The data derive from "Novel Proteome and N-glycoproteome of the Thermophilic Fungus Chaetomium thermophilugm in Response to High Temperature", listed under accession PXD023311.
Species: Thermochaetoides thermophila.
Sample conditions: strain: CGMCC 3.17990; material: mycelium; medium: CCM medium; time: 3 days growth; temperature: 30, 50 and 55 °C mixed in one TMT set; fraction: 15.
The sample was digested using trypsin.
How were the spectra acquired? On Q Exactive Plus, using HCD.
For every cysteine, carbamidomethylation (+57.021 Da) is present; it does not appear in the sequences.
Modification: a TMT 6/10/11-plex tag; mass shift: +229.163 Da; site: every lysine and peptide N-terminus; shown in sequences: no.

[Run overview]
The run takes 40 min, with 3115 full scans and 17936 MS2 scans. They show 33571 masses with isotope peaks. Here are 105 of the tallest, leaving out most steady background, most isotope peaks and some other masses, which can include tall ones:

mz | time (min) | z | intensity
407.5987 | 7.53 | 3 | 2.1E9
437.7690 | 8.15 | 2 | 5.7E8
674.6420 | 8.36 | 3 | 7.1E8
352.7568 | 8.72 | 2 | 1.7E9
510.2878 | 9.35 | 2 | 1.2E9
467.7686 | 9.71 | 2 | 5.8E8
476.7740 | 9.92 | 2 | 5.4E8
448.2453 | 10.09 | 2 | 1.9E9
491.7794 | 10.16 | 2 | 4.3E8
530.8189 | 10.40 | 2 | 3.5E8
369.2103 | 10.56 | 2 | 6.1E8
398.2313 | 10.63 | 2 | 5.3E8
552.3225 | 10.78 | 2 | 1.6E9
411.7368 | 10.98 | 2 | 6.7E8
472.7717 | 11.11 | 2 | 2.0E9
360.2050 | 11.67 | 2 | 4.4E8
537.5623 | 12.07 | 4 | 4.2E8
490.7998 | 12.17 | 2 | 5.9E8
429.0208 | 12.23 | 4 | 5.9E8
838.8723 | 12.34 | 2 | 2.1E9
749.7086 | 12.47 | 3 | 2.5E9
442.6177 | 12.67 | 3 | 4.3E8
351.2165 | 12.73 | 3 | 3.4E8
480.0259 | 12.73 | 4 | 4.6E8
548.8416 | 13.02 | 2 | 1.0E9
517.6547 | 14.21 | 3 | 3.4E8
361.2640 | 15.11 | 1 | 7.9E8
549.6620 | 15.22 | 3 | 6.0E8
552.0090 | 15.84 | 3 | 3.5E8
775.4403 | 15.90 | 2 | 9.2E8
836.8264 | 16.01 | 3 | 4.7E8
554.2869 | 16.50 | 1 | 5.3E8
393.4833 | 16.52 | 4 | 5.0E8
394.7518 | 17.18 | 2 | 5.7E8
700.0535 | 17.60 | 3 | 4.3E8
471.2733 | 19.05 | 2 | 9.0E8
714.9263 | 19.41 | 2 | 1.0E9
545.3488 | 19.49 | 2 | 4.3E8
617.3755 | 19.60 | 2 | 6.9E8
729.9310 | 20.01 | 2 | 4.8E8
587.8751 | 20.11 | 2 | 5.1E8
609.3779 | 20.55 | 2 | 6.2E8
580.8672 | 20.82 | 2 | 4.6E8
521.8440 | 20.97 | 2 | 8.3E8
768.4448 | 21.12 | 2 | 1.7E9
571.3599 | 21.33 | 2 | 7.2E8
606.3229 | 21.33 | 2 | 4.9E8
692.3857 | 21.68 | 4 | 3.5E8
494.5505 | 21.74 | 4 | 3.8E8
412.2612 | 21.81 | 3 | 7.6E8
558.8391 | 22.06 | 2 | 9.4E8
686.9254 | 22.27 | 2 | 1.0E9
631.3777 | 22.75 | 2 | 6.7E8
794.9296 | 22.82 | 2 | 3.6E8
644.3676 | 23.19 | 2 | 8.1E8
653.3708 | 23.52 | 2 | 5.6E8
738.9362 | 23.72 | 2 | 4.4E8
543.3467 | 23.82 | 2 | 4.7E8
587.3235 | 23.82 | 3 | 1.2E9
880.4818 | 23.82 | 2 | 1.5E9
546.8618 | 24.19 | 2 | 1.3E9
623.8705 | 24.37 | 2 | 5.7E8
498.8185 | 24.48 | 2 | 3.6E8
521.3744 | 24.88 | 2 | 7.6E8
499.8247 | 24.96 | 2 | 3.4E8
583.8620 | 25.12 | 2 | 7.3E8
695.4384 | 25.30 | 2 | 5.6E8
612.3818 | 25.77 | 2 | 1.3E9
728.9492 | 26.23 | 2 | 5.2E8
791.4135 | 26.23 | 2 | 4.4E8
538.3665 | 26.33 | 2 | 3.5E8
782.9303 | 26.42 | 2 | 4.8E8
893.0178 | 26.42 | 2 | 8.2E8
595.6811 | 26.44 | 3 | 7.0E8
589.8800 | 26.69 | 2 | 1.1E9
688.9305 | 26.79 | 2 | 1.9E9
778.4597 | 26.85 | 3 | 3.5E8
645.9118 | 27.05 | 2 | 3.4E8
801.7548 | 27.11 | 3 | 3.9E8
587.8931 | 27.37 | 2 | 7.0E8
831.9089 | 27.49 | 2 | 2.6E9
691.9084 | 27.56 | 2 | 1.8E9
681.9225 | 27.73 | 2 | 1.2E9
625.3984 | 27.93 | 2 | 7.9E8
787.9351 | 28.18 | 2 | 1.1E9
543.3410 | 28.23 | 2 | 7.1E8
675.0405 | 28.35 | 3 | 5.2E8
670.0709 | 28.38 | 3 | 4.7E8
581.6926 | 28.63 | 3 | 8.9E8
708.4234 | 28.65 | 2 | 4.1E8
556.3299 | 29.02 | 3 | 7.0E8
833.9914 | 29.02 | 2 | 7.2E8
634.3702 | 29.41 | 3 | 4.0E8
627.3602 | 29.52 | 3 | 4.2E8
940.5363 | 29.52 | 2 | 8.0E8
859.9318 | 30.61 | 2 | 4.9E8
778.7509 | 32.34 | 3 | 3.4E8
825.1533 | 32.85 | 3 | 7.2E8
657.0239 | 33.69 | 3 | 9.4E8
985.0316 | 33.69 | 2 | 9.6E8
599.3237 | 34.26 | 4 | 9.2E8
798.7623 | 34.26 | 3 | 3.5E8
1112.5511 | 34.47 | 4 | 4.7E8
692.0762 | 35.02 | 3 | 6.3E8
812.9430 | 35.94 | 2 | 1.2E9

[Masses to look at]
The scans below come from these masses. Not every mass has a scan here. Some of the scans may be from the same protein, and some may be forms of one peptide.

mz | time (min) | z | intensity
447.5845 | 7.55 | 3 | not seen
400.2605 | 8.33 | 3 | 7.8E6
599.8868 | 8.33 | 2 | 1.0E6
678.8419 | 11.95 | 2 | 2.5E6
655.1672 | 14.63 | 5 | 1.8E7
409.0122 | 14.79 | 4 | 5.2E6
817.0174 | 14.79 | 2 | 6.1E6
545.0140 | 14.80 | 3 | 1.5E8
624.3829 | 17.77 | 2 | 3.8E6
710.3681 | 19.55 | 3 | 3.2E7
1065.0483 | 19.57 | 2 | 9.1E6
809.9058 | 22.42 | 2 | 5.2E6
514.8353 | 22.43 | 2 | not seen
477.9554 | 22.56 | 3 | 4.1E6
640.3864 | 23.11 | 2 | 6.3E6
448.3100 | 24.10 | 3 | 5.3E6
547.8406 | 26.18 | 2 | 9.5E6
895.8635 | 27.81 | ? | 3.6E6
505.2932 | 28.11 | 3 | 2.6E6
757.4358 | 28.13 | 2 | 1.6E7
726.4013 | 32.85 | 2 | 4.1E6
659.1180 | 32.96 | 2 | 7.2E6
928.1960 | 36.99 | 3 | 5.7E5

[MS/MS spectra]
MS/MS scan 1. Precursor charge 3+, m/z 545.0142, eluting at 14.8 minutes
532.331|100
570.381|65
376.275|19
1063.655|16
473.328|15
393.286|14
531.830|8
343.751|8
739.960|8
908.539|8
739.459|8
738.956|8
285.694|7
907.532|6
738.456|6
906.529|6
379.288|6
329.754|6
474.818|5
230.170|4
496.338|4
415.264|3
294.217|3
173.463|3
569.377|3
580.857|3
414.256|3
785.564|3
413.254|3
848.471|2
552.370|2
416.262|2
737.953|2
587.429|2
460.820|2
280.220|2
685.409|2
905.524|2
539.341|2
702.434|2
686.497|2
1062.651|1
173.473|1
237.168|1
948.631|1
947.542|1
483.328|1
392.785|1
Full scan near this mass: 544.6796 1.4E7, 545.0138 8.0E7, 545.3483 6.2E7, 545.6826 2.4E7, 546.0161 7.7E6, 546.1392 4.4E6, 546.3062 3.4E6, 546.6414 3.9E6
Proposed peptide: KVVYDPPK
Posterior probability: 0.99
Interpreted peaks:
230.170	tag ion
237.168	y2²⁺
285.694	y3²⁺
294.217	b1²⁺
343.751	b2²⁺
376.275	y1
393.286	b3²⁺
473.328	y2
474.818	b4²⁺
532.331	b5²⁺
539.341	p-NH3³⁺
552.370	y3-H2O
570.381	y3
580.857	b6²⁺
587.429	b1
685.409	y4
686.497	b2
785.564	b3
848.471	y5
947.542	y6
948.631	b4
1063.655	b5

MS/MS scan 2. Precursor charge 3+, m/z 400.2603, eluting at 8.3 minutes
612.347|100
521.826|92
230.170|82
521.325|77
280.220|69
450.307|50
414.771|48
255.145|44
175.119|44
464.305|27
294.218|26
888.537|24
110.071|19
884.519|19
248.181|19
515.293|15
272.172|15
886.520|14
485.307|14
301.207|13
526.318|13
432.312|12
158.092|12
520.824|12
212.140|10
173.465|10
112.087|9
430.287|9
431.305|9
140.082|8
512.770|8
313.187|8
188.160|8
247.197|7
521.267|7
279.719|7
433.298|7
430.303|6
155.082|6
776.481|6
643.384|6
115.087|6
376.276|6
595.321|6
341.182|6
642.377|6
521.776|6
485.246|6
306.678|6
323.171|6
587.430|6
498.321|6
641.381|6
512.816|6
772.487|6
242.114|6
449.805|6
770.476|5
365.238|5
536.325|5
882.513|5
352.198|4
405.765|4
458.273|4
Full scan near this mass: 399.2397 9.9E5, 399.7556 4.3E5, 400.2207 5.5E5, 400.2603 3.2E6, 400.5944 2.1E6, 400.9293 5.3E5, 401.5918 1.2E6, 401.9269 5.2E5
Proposed peptide: KPGSVPR
Posterior probability: 0.99
Interpreted peaks:
112.087	imm R-NH3
158.092	y1-NH3
175.119	y1
230.170	tag ion
242.114	PGS internal
255.145	y2-NH3
272.172	y2
294.218	b1²⁺
306.678	y6²⁺
341.182	PGSV internal
405.765	b4-H2O²⁺
414.771	b4²⁺
458.273	y4
464.305	b5²⁺
515.293	y5
587.430	b1
595.321	y6-NH3
612.347	y6

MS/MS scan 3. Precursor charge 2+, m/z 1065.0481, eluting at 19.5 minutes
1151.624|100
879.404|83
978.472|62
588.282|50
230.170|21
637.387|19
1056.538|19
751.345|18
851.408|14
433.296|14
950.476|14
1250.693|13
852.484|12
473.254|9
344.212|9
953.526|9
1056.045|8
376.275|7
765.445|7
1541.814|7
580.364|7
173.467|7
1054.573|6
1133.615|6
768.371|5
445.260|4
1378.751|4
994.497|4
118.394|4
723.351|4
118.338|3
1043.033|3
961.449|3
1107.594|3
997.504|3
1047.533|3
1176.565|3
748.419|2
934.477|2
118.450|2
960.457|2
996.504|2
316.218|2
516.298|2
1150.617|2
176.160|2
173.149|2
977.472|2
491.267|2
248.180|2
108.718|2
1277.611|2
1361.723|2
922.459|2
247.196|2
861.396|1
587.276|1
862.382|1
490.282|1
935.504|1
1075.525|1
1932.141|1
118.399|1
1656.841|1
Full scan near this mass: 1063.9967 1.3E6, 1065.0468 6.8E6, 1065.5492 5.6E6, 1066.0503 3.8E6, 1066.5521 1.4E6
Proposed peptide: NEDYQVPTTSQGFGK
Posterior probability: 0.99
Interpreted peaks:
230.170	tag ion
316.218	a1
344.212	b1
376.275	y1
433.296	y2
445.260	a2
473.254	b2
580.364	y3
588.282	b3
637.387	y4
723.351	a4
748.419	y5-NH3
751.345	b4
765.445	y5
851.408	a5
852.484	y6
861.396	b5-H2O
862.382	b5-NH3
879.404	b5
950.476	a6
953.526	y7
960.457	b6-H2O
961.449	b6-NH3
978.472	b6
1047.533	a7
1054.573	y8
1056.045	p-H2O²⁺
1056.538	p-NH3²⁺
1075.525	b7
1133.615	y9-H2O
1151.624	y9
1176.565	b8
1250.693	y10
1277.611	b9
1361.723	y11-NH3
1378.751	y11
1541.814	y12
1656.841	y13

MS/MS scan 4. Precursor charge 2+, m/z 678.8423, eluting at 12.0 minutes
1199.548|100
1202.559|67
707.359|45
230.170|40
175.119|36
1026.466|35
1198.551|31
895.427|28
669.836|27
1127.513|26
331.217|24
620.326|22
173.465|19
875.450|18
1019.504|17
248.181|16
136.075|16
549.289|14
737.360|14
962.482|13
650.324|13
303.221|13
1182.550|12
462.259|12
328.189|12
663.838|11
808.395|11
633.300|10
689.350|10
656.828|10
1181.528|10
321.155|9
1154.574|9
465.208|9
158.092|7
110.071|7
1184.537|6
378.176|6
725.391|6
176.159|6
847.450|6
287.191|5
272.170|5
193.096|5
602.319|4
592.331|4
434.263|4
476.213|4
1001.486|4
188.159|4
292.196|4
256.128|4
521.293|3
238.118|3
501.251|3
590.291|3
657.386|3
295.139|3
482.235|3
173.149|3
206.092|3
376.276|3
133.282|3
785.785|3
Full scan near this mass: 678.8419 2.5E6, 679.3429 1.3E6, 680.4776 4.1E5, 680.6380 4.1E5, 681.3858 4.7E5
Proposed peptide: TMSASPASGYR
Posterior probability: 0.99
Interpreted peaks:
136.075	imm Y
158.092	y1-NH3
175.119	y1
230.170	tag ion
238.118	ASP-H2O internal
256.128	ASP internal
303.221	a1
321.155	y2-NH3
331.217	b1
378.176	y3-NH3
434.263	a2
462.259	b2
465.208	y4-NH3
476.213	PASGY internal
482.235	y4
521.293	a3
549.289	b3
592.331	a4
602.319	b4-H2O
620.326	b4
633.300	y6-NH3
650.324	y6
669.836	p-H2O²⁺
689.350	b5-H2O
707.359	b5
737.360	y7
808.395	y8
847.450	a7
875.450	b7
895.427	y9
962.482	b8
1001.486	b9-H2O
1019.504	b9
1026.466	y10

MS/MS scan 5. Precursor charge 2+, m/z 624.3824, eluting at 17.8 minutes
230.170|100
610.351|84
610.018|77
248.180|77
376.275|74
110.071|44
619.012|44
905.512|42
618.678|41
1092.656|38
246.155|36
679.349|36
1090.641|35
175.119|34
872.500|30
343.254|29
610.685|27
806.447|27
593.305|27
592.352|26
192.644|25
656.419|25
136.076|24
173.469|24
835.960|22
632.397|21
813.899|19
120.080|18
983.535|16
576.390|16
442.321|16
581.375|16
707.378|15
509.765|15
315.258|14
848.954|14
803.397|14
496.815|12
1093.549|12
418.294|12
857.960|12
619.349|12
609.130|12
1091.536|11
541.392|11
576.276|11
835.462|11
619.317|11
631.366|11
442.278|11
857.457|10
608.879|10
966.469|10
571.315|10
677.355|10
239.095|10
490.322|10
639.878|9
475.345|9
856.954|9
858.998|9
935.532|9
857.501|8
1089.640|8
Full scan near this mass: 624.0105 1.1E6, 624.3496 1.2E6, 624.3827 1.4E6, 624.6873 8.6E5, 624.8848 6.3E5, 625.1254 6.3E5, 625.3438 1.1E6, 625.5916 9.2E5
Proposed peptide: IVVDTDK
Posterior probability: 0.98
Interpreted peaks:
230.170	tag ion
315.258	a1
343.254	b1
376.275	y1
442.321	b2
541.392	b3
592.352	y3
656.419	b4
707.378	y4
806.447	y5
872.500	b6
905.512	y6

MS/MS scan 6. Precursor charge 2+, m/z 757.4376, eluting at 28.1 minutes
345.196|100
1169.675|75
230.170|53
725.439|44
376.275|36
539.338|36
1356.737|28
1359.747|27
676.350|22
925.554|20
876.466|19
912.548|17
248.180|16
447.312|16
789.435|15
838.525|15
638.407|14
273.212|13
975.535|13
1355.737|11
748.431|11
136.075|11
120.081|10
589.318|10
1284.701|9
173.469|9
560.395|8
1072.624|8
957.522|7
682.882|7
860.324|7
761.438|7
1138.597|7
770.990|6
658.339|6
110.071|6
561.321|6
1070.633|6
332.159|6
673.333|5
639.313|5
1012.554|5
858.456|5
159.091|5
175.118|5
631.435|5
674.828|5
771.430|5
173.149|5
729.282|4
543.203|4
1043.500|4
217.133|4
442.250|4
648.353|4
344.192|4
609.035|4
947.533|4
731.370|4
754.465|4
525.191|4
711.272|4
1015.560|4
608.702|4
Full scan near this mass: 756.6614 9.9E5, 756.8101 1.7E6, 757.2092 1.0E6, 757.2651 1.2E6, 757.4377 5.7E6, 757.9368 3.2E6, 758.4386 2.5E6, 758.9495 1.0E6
Proposed peptide: DPFSISVYK
Posterior probability: 0.99
Interpreted peaks:
120.081	imm F
136.075	imm Y
230.170	tag ion
332.159	PFS internal
345.196	b1
376.275	y1
442.250	b2
539.338	y2
561.321	a3
589.318	b3
638.407	y3
648.353	a4
658.339	b4-H2O
676.350	b4
725.439	y4
748.431	p-H2O²⁺
761.438	a5
771.430	b5-H2O
789.435	b5
838.525	y5
858.456	b6-H2O
876.466	b6
925.554	y6
947.533	a7
957.522	b7-H2O
975.535	b7
1072.624	y7
1138.597	b8
1169.675	y8

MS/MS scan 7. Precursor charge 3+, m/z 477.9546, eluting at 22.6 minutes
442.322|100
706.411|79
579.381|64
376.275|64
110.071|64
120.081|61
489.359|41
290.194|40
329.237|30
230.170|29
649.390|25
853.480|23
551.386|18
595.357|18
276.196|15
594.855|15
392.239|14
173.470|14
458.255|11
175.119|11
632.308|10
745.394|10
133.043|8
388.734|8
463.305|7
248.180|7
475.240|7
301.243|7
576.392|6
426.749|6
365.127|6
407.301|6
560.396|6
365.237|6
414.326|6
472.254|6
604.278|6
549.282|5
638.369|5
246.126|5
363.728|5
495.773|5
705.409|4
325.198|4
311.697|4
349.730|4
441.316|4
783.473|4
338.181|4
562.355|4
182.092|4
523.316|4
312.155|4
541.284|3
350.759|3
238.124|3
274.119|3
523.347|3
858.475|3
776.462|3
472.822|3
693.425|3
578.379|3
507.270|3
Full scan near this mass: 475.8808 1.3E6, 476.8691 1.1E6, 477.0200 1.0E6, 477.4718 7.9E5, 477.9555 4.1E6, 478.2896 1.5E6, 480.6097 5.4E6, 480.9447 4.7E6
Proposed peptide: VLHFGCLK
Posterior probability: 0.99
Interpreted peaks:
110.071	imm H
120.081	imm F
133.043	imm C(cam)
230.170	tag ion
290.194	b3²⁺
301.243	a1
325.198	y3²⁺
329.237	b1
363.728	b4²⁺
365.127	FGC internal
376.275	y1
392.239	b5²⁺
414.326	a2
442.322	b2
472.254	b6²⁺
489.359	y2
495.773	y6²⁺
551.386	a3
579.381	b3
649.390	y3
706.411	y4
783.473	b5
853.480	y5

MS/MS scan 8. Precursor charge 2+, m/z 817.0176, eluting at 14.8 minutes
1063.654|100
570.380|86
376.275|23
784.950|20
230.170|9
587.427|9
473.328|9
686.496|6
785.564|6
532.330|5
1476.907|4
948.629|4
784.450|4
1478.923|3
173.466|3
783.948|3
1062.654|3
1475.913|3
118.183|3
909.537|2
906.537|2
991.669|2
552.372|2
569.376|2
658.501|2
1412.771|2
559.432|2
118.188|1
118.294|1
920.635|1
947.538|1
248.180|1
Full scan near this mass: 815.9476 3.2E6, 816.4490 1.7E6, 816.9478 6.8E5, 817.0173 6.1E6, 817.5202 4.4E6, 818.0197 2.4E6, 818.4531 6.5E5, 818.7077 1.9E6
Same neutral mass as scan 1, at another charge and at about the same time. Shared peaks include scan 1's b3, b4, b5, b5²⁺, y1, y2, y3 and y6.
Proposed peptide: KVVYDPPK
Posterior probability: 0.99
Interpreted peaks:
230.170	tag ion
376.275	y1
473.328	y2
532.330	b5²⁺
552.372	y3-H2O
559.432	a1
570.380	y3
587.427	b1
658.501	a2
686.496	b2
785.564	b3
920.635	a4
947.538	y6
948.629	b4
1063.654	b5

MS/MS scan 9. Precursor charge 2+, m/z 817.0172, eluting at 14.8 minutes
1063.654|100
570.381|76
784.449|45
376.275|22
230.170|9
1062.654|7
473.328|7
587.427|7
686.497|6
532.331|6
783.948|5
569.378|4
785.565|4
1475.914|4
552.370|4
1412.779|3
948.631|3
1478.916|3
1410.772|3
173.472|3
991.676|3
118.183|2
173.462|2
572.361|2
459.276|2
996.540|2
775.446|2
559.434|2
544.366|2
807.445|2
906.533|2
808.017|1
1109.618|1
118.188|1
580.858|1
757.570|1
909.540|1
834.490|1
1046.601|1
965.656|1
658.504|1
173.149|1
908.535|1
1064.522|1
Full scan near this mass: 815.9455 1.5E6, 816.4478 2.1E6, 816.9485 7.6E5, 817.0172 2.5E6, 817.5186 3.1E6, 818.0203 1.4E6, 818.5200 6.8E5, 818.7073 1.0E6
The same precursor as scan 8 and at about the same time. Shared peaks include scan 8's b2, b3, b4, b5, b5²⁺, y1, y2 and y3.
Proposed peptide: KVVYDPPK
Posterior probability: 0.99
Interpreted peaks:
230.170	tag ion
376.275	y1
473.328	y2
532.331	b5²⁺
552.370	y3-H2O
559.434	a1
570.381	y3
580.858	b6²⁺
587.427	b1
658.504	a2
686.497	b2
757.570	a3
785.565	b3
808.017	p-H2O²⁺
948.631	b4
1046.601	y7
1063.654	b5

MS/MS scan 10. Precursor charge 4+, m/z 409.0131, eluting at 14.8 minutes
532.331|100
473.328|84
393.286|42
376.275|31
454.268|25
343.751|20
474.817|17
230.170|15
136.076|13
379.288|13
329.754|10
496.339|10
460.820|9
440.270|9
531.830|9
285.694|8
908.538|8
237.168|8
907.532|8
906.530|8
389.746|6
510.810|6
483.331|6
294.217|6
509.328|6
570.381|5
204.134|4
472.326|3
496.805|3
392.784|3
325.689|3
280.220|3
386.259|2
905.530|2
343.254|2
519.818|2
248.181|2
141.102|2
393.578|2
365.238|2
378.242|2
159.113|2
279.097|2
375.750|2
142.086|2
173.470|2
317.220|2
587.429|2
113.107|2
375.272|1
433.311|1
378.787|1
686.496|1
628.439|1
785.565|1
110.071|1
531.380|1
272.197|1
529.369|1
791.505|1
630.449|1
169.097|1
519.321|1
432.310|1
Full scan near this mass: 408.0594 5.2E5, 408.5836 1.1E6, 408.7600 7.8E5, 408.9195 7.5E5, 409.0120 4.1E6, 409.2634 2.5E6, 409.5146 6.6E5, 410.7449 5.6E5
Same neutral mass as scan 1, at another charge and at about the same time. Recurring here: scan 1's b3²⁺, b4²⁺, b5²⁺, y1, y2, y2²⁺, y3 and y3²⁺.
Proposed peptide: KVVYDPPK
Posterior probability: 0.99
Interpreted peaks:
136.076	imm Y
230.170	tag ion
237.168	y2²⁺
279.097	YD internal
285.694	y3²⁺
294.217	b1²⁺
343.751	b2²⁺
376.275	y1
393.286	b3²⁺
473.328	y2
474.817	b4²⁺
532.331	b5²⁺
570.381	y3
587.429	b1
686.496	b2
785.565	b3

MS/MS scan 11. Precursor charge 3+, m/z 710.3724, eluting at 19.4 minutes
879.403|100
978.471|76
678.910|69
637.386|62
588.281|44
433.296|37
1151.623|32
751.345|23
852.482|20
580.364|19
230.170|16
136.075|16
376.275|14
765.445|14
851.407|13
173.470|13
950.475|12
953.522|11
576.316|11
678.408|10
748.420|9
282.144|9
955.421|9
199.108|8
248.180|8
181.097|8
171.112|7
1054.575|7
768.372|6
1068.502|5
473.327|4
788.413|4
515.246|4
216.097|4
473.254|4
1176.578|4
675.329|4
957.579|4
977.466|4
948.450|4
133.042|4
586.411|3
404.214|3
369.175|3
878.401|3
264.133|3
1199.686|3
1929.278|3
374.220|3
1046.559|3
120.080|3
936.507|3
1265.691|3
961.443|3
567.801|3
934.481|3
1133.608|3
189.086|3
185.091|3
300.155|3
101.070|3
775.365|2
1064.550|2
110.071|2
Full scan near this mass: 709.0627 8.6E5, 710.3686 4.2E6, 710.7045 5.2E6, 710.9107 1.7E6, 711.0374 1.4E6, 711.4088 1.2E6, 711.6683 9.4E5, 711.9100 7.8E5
The same neutral mass as scan 3, at another charge and at about the same time. Shared peaks include that scan's y2, y3, y4, y5, y6, y7, y8 and y9.
Proposed peptide: NEDYQVPTTSQGFGK
Posterior probability: 0.90
Interpreted peaks:
101.070	imm Q
120.080	imm F
136.075	imm Y
171.112	PT-CO internal
181.097	PT-H2O internal
189.086	TS internal
199.108	PT internal
216.097	SQ internal
230.170	tag ion
282.144	PTT-H2O internal
300.155	PTT internal
376.275	y1
433.296	y2
473.254	b2
515.246	PTTSQ internal
567.801	y9-NH3²⁺
576.316	y9²⁺
580.364	y3
588.281	b3
637.386	y4
748.420	y5-NH3
751.345	b4
765.445	y5
851.407	a5
852.482	y6
879.403	b5
950.475	a6
953.522	y7
961.443	b6-NH3
978.471	b6
1054.575	y8
1133.608	y9-H2O
1151.623	y9
1176.578	b8

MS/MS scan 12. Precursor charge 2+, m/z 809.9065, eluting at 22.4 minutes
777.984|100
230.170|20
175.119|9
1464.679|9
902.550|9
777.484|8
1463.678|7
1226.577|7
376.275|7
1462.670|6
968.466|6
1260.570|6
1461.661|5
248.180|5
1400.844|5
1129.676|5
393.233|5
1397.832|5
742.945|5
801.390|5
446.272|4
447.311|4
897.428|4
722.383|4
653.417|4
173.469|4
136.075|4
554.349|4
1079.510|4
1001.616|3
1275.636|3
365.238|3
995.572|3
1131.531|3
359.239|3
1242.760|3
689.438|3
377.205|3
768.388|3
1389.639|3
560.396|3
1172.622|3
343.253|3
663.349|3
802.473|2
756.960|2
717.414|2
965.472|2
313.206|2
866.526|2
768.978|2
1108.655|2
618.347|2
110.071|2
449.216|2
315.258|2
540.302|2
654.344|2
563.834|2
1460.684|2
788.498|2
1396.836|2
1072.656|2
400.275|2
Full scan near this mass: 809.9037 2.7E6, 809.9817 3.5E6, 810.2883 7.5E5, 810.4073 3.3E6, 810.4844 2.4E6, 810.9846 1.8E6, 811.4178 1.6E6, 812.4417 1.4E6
Proposed peptide: YFNNEAYEIAR
Posterior probability: 0.99
Interpreted peaks:
136.075	imm Y
175.119	y1
230.170	tag ion
359.239	y3
365.238	a1
393.233	b1
540.302	b2
654.344	b3
722.383	y6
768.388	b4
801.390	p-NH3²⁺
897.428	b5
965.472	y8
968.466	b6
1079.510	y9
1131.531	b7
1226.577	y10
1260.570	b8

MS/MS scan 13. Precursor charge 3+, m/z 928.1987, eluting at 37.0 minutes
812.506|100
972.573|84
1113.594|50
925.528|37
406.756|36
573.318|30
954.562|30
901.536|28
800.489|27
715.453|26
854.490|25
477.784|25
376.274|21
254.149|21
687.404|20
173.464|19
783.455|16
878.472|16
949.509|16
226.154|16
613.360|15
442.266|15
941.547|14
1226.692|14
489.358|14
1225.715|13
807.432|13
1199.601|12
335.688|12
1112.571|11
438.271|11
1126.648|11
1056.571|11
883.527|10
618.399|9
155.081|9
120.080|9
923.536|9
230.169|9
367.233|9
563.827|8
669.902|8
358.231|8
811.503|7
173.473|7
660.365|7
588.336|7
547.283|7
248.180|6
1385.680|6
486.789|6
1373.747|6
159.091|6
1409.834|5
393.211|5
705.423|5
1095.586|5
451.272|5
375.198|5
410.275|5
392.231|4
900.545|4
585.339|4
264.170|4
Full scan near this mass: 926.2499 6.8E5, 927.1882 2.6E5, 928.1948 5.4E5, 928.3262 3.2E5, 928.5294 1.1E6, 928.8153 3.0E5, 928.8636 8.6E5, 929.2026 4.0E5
Proposed peptide: MLNVITAPGVLAFLGDEPPELK
Posterior probability: 0.99
Interpreted peaks:
120.080	imm F
155.081	PG internal
230.169	tag ion
254.149	PGV internal
358.231	y4²⁺
367.233	PGVL internal
376.274	y1
406.756	y5²⁺
438.271	PGVLA internal
489.358	y2
585.339	PGVLAF internal
588.336	b3
618.399	y3
687.404	b4
715.453	y4
783.455	b5-NH3
800.489	b5
812.506	y5
883.527	b6-H2O
901.536	b6
923.536	y6-H2O
941.547	y6
954.562	b7-H2O
972.573	b7
1056.571	y7
1095.586	y8-H2O
1113.594	y8
1126.648	b9
1225.715	b10
1373.747	y10
1409.834	b12

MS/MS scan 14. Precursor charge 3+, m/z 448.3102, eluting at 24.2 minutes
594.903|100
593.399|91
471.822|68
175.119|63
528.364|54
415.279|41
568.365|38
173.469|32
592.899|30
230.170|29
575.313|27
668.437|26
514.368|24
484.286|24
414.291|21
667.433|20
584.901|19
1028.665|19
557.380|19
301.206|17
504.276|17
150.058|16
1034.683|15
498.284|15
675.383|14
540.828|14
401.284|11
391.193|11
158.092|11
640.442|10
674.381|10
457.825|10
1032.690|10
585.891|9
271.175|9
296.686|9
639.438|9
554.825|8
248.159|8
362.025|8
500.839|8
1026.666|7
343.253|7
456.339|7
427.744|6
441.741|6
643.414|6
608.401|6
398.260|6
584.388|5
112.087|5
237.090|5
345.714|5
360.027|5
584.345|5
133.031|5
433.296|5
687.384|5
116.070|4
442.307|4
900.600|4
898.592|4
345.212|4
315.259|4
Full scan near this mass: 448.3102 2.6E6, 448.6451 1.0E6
Proposed peptide: LKELILR
Posterior probability: 0.99
Interpreted peaks:
112.087	imm R-NH3
158.092	y1-NH3
175.119	y1
230.170	tag ion
271.175	y2-NH3
315.259	a1
343.253	b1
401.284	y3
415.279	b3²⁺
442.307	p-H2O³⁺
471.822	b4²⁺
500.839	y6²⁺
514.368	y4
528.364	b5²⁺
584.901	b6²⁺
643.414	y5
Probably co-isolated: ALPGVVALSER, 3+, precursor 447.61. Ions: y3 391.193, b2 414.291, y4 504.276, b4 568.365, y5 575.313, b5 667.433, y6 674.381

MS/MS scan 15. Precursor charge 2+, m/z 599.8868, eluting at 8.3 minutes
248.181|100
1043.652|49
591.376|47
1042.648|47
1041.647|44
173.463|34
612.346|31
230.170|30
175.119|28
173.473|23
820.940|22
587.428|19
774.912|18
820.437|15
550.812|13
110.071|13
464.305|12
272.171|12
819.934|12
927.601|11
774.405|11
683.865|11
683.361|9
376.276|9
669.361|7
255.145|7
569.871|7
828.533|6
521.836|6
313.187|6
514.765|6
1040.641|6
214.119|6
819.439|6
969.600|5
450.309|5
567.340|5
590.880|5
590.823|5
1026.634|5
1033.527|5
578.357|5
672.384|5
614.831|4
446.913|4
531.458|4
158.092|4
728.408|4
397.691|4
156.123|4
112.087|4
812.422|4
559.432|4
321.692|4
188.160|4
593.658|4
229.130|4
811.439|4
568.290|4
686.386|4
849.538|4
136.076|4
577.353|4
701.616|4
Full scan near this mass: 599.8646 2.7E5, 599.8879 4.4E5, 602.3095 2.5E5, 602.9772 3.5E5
The same neutral mass as scan 2, in a different charge state and at about the same time. The peaks in common include scan 2's b1, b5²⁺, y1, y2 and y6.
Proposed peptide: KPGSVPR
Posterior probability: 0.80
Interpreted peaks:
112.087	imm R-NH3
158.092	y1-NH3
175.119	y1
230.170	tag ion
255.145	y2-NH3
272.171	y2
464.305	b5²⁺
559.432	a1
587.428	b1
590.880	p-H2O²⁺
591.376	p-NH3²⁺
612.346	y6
828.533	b4
927.601	b5

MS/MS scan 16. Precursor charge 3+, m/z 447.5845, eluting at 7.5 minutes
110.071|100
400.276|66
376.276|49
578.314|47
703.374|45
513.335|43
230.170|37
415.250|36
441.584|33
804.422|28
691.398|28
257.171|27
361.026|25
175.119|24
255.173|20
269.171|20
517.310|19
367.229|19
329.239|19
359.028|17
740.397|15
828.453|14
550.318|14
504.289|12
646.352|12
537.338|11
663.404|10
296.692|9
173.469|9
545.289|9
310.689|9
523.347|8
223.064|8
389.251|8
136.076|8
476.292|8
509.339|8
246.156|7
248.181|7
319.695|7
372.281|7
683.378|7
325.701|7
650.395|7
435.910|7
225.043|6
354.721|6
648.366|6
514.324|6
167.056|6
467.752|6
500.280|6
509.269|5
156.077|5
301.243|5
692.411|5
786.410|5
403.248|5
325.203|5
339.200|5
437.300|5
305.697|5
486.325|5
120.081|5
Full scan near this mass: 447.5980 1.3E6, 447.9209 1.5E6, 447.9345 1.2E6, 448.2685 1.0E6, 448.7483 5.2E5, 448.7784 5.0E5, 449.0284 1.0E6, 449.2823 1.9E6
Proposed peptide: VAHTGEQTIR
Posterior probability: 0.90
Interpreted peaks:
110.071	imm H
175.119	y1
230.170	tag ion
269.171	b3²⁺
301.243	a1
310.689	b4-H2O²⁺
319.695	b4²⁺
329.239	b1
339.200	b5-H2O²⁺
372.281	a2
389.251	y3
400.276	b2
441.584	p-H2O³⁺
467.752	b7-H2O²⁺
500.280	y4-NH3
509.339	a3
517.310	y4
537.338	b3
646.352	y5
703.374	y6
786.410	y7-H2O
804.422	y7

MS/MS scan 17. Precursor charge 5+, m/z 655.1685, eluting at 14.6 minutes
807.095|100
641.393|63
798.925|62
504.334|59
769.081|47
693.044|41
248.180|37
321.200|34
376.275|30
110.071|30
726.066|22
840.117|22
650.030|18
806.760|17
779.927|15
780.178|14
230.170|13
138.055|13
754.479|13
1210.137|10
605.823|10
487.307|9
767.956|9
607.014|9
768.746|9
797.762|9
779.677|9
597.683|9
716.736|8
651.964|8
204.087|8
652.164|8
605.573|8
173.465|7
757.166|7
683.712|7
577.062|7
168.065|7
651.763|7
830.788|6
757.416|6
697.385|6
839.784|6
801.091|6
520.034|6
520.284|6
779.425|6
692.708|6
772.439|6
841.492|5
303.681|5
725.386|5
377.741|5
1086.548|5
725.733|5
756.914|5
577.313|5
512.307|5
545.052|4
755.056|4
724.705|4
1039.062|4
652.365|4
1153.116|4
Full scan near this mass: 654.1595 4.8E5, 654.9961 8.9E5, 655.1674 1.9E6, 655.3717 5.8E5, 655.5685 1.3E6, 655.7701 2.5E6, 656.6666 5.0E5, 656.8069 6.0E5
Proposed peptide: not identified

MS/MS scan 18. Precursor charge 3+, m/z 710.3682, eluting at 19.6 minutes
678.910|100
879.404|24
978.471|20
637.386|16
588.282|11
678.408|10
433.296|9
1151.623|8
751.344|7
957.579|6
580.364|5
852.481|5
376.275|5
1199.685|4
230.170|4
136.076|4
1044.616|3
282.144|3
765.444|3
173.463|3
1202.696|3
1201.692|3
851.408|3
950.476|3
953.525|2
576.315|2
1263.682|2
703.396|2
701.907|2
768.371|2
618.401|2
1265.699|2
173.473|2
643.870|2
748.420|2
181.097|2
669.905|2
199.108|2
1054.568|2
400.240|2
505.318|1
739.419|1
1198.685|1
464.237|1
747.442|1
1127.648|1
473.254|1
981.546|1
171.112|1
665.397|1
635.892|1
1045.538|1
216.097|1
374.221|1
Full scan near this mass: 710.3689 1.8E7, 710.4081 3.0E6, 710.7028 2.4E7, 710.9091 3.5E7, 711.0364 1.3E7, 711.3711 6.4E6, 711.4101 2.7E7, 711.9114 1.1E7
The same neutral mass as scan 3, in a different charge state and at about the same time. Recurring here: that scan's y2, y3, y4, y5, y6, y7, y8 and y9.
Proposed peptide: NEDYQVPTTSQGFGK
Posterior probability: 0.99
Interpreted peaks:
136.076	imm Y
171.112	PT-CO internal
181.097	PT-H2O internal
199.108	PT internal
216.097	SQ internal
230.170	tag ion
376.275	y1
433.296	y2
473.254	b2
576.315	y9²⁺
580.364	y3
588.282	b3
637.386	y4
748.420	y5-NH3
751.344	b4
765.444	y5
851.408	a5
852.481	y6
879.404	b5
950.476	a6
953.525	y7
978.471	b6
1054.568	y8
1151.623	y9
Probably co-isolated: M(+15.99)SPLEIEK, 2+, precursor 710.91. Ions: b2 464.237, y2 505.318, y3 618.401, y4 747.442, y6 957.579, y7 1044.616, b7 1045.538

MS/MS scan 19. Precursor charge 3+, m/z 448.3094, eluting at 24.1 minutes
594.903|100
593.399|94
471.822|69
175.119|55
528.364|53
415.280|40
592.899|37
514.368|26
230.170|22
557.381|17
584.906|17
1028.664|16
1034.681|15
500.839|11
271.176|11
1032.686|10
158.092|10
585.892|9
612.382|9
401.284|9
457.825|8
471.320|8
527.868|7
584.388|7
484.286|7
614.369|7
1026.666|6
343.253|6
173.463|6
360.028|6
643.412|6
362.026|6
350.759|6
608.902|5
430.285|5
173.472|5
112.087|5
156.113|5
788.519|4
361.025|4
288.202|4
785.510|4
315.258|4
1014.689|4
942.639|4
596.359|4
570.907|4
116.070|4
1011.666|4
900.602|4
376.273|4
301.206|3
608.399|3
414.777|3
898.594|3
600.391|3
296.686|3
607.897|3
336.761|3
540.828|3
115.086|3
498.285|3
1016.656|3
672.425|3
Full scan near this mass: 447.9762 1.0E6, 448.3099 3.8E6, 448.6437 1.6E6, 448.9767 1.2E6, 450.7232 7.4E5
Same precursor as scan 14 and at about the same time. Shared peaks include that scan's b4²⁺, b5²⁺, b6²⁺, y1, y3, y4, y5 and y6²⁺.
Proposed peptide: LKELILR
Posterior probability: 0.99
Interpreted peaks:
112.087	imm R-NH3
158.092	y1-NH3
175.119	y1
230.170	tag ion
271.176	y2-NH3
288.202	y2
315.258	a1
343.253	b1
350.759	b2²⁺
401.284	y3
415.280	b3²⁺
471.822	b4²⁺
500.839	y6²⁺
514.368	y4
528.364	b5²⁺
584.906	b6²⁺
600.391	KEL internal
643.412	y5
942.639	b4

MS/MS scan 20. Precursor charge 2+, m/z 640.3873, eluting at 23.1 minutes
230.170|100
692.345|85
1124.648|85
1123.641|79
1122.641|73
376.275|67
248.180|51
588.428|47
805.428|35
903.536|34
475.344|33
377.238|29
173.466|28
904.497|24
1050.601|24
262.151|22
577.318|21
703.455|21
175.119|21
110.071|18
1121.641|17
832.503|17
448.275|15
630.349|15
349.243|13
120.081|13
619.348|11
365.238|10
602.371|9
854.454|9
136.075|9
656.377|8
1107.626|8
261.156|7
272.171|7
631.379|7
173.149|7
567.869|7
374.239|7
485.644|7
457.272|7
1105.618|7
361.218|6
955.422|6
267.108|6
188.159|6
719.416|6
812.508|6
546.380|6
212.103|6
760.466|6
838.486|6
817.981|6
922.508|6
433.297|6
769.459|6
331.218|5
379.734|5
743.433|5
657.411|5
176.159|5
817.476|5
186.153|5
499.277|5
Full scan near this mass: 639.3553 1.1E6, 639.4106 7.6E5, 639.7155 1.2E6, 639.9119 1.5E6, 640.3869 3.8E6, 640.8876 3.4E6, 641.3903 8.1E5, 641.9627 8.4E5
Proposed peptide: FAEDIVK
Posterior probability: 0.99
Interpreted peaks:
120.081	imm F
230.170	tag ion
349.243	a1
376.275	y1
377.238	b1
448.275	b2
475.344	y2
577.318	b3
588.428	y3
631.379	p-H2O²⁺
692.345	b4
703.455	y4
805.428	b5
832.503	y5
903.536	y6
904.497	b6

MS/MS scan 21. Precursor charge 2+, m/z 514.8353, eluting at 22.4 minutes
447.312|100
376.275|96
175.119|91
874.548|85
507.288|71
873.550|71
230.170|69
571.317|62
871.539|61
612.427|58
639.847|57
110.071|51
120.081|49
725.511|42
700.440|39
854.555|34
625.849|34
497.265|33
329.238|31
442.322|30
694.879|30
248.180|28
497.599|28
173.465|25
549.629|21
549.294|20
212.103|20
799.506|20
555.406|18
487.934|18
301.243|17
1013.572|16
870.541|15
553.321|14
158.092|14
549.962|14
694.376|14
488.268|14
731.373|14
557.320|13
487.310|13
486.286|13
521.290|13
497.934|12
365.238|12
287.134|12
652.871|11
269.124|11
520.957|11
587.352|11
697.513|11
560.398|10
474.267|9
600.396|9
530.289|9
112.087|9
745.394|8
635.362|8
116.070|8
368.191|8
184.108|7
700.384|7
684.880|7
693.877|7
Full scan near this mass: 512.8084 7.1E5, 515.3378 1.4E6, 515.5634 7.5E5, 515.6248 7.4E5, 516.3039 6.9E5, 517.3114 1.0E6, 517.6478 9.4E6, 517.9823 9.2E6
Proposed peptide: VIIGLER
Posterior probability: 0.85
Other contenders: VLLGLER, 0.10
Leucine and isoleucine cannot be told apart here.
Interpreted peaks (best match):
112.087	imm R-NH3
158.092	y1-NH3
175.119	y1
230.170	tag ion
287.134	y2-NH3
301.243	a1
329.238	b1
442.322	b2
474.267	y4
555.406	b3
587.352	y5
612.427	b4
697.513	a5
700.440	y6
725.511	b5
854.555	b6

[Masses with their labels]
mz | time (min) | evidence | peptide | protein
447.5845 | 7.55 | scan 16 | VAHTGEQTIR | Putative rho guanyl-nucleotide exchange factor (G0S7M6)
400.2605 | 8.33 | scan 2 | KPGSVPR | 26S proteasome regulatory subunit RPN2 (G0S2R3)
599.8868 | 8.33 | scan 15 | KPGSVPR (uncertain) | 26S proteasome regulatory subunit RPN2 (G0S2R3), if the peptide is right
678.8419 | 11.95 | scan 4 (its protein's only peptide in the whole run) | TMSASPASGYR | t-SNARE coiled-coil homology domain-containing protein (G0S1G3) (rests on one peptide)
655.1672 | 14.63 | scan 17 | not assigned | -
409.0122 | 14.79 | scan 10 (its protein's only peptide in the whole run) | KVVYDPPK | quinol--cytochrome-c reductase (G0SES2) (rests on one peptide)
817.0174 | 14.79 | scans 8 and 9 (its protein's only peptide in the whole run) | KVVYDPPK | quinol--cytochrome-c reductase (G0SES2) (rests on one peptide)
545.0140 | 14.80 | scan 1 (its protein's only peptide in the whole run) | KVVYDPPK | quinol--cytochrome-c reductase (G0SES2) (rests on one peptide)
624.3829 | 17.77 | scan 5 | IVVDTDK | Putative rho guanyl-nucleotide exchange factor (G0S7M6)
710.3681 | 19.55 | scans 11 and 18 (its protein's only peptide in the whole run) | NEDYQVPTTSQGFGK | Uncharacterized protein (G0S727) (rests on one peptide)
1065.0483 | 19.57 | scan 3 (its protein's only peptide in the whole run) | NEDYQVPTTSQGFGK | Uncharacterized protein (G0S727) (rests on one peptide)
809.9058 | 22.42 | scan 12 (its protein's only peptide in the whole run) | YFNNEAYEIAR | Iron-sulfur clusters transporter ATM1, mitochondrial (G0SBE6) (rests on one peptide)
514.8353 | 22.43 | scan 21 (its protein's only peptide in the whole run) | VIIGLER | RNA polymerase II holoenzyme cyclin-like subunit (G0S738) (rests on one peptide)
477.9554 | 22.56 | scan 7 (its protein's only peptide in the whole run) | VLHFGCLK | RING-type E3 ubiquitin transferase (G0SGY6) (rests on one peptide)
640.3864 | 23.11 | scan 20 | FAEDIVK | Putative rho guanyl-nucleotide exchange factor (G0S7M6)
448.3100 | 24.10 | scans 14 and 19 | LKELILR | UBL3-like ubiquitin domain-containing protein (G0S4A8)
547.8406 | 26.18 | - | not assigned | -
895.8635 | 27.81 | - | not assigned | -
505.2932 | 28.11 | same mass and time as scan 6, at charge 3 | DPFSISVYK | UBL3-like ubiquitin domain-containing protein (G0S4A8)
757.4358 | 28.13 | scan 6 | DPFSISVYK | UBL3-like ubiquitin domain-containing protein (G0S4A8)
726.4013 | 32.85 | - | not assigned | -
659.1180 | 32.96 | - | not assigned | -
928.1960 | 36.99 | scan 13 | MLNVITAPGVLAFLGDEPPELK | 26S proteasome regulatory subunit RPN2 (G0S2R3)

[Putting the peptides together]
- Scans 2 and 13: 2 peptides of 26S proteasome regulatory subunit RPN2 (CTHT_0018170, G0S2R3, Chaetomium thermophilum). These scans cover residues 1-22 and 692-698 of its 1680 residues. Scan 15 may belong here too.
- Scans 5, 16 and 20: 3 peptides of Putative rho guanyl-nucleotide exchange factor (CTHT_0036870, G0S7M6, Chaetomium thermophilum). These scans cover residues 402-411, 632-638 and 693-699 of its 1508 residues.
- Scans 6, 14 and 19: 2 peptides of UBL3-like ubiquitin domain-containing protein (CTHT_0039510, G0S4A8, Chaetomium thermophilum). These scans cover residues 149-164 of its 247 residues.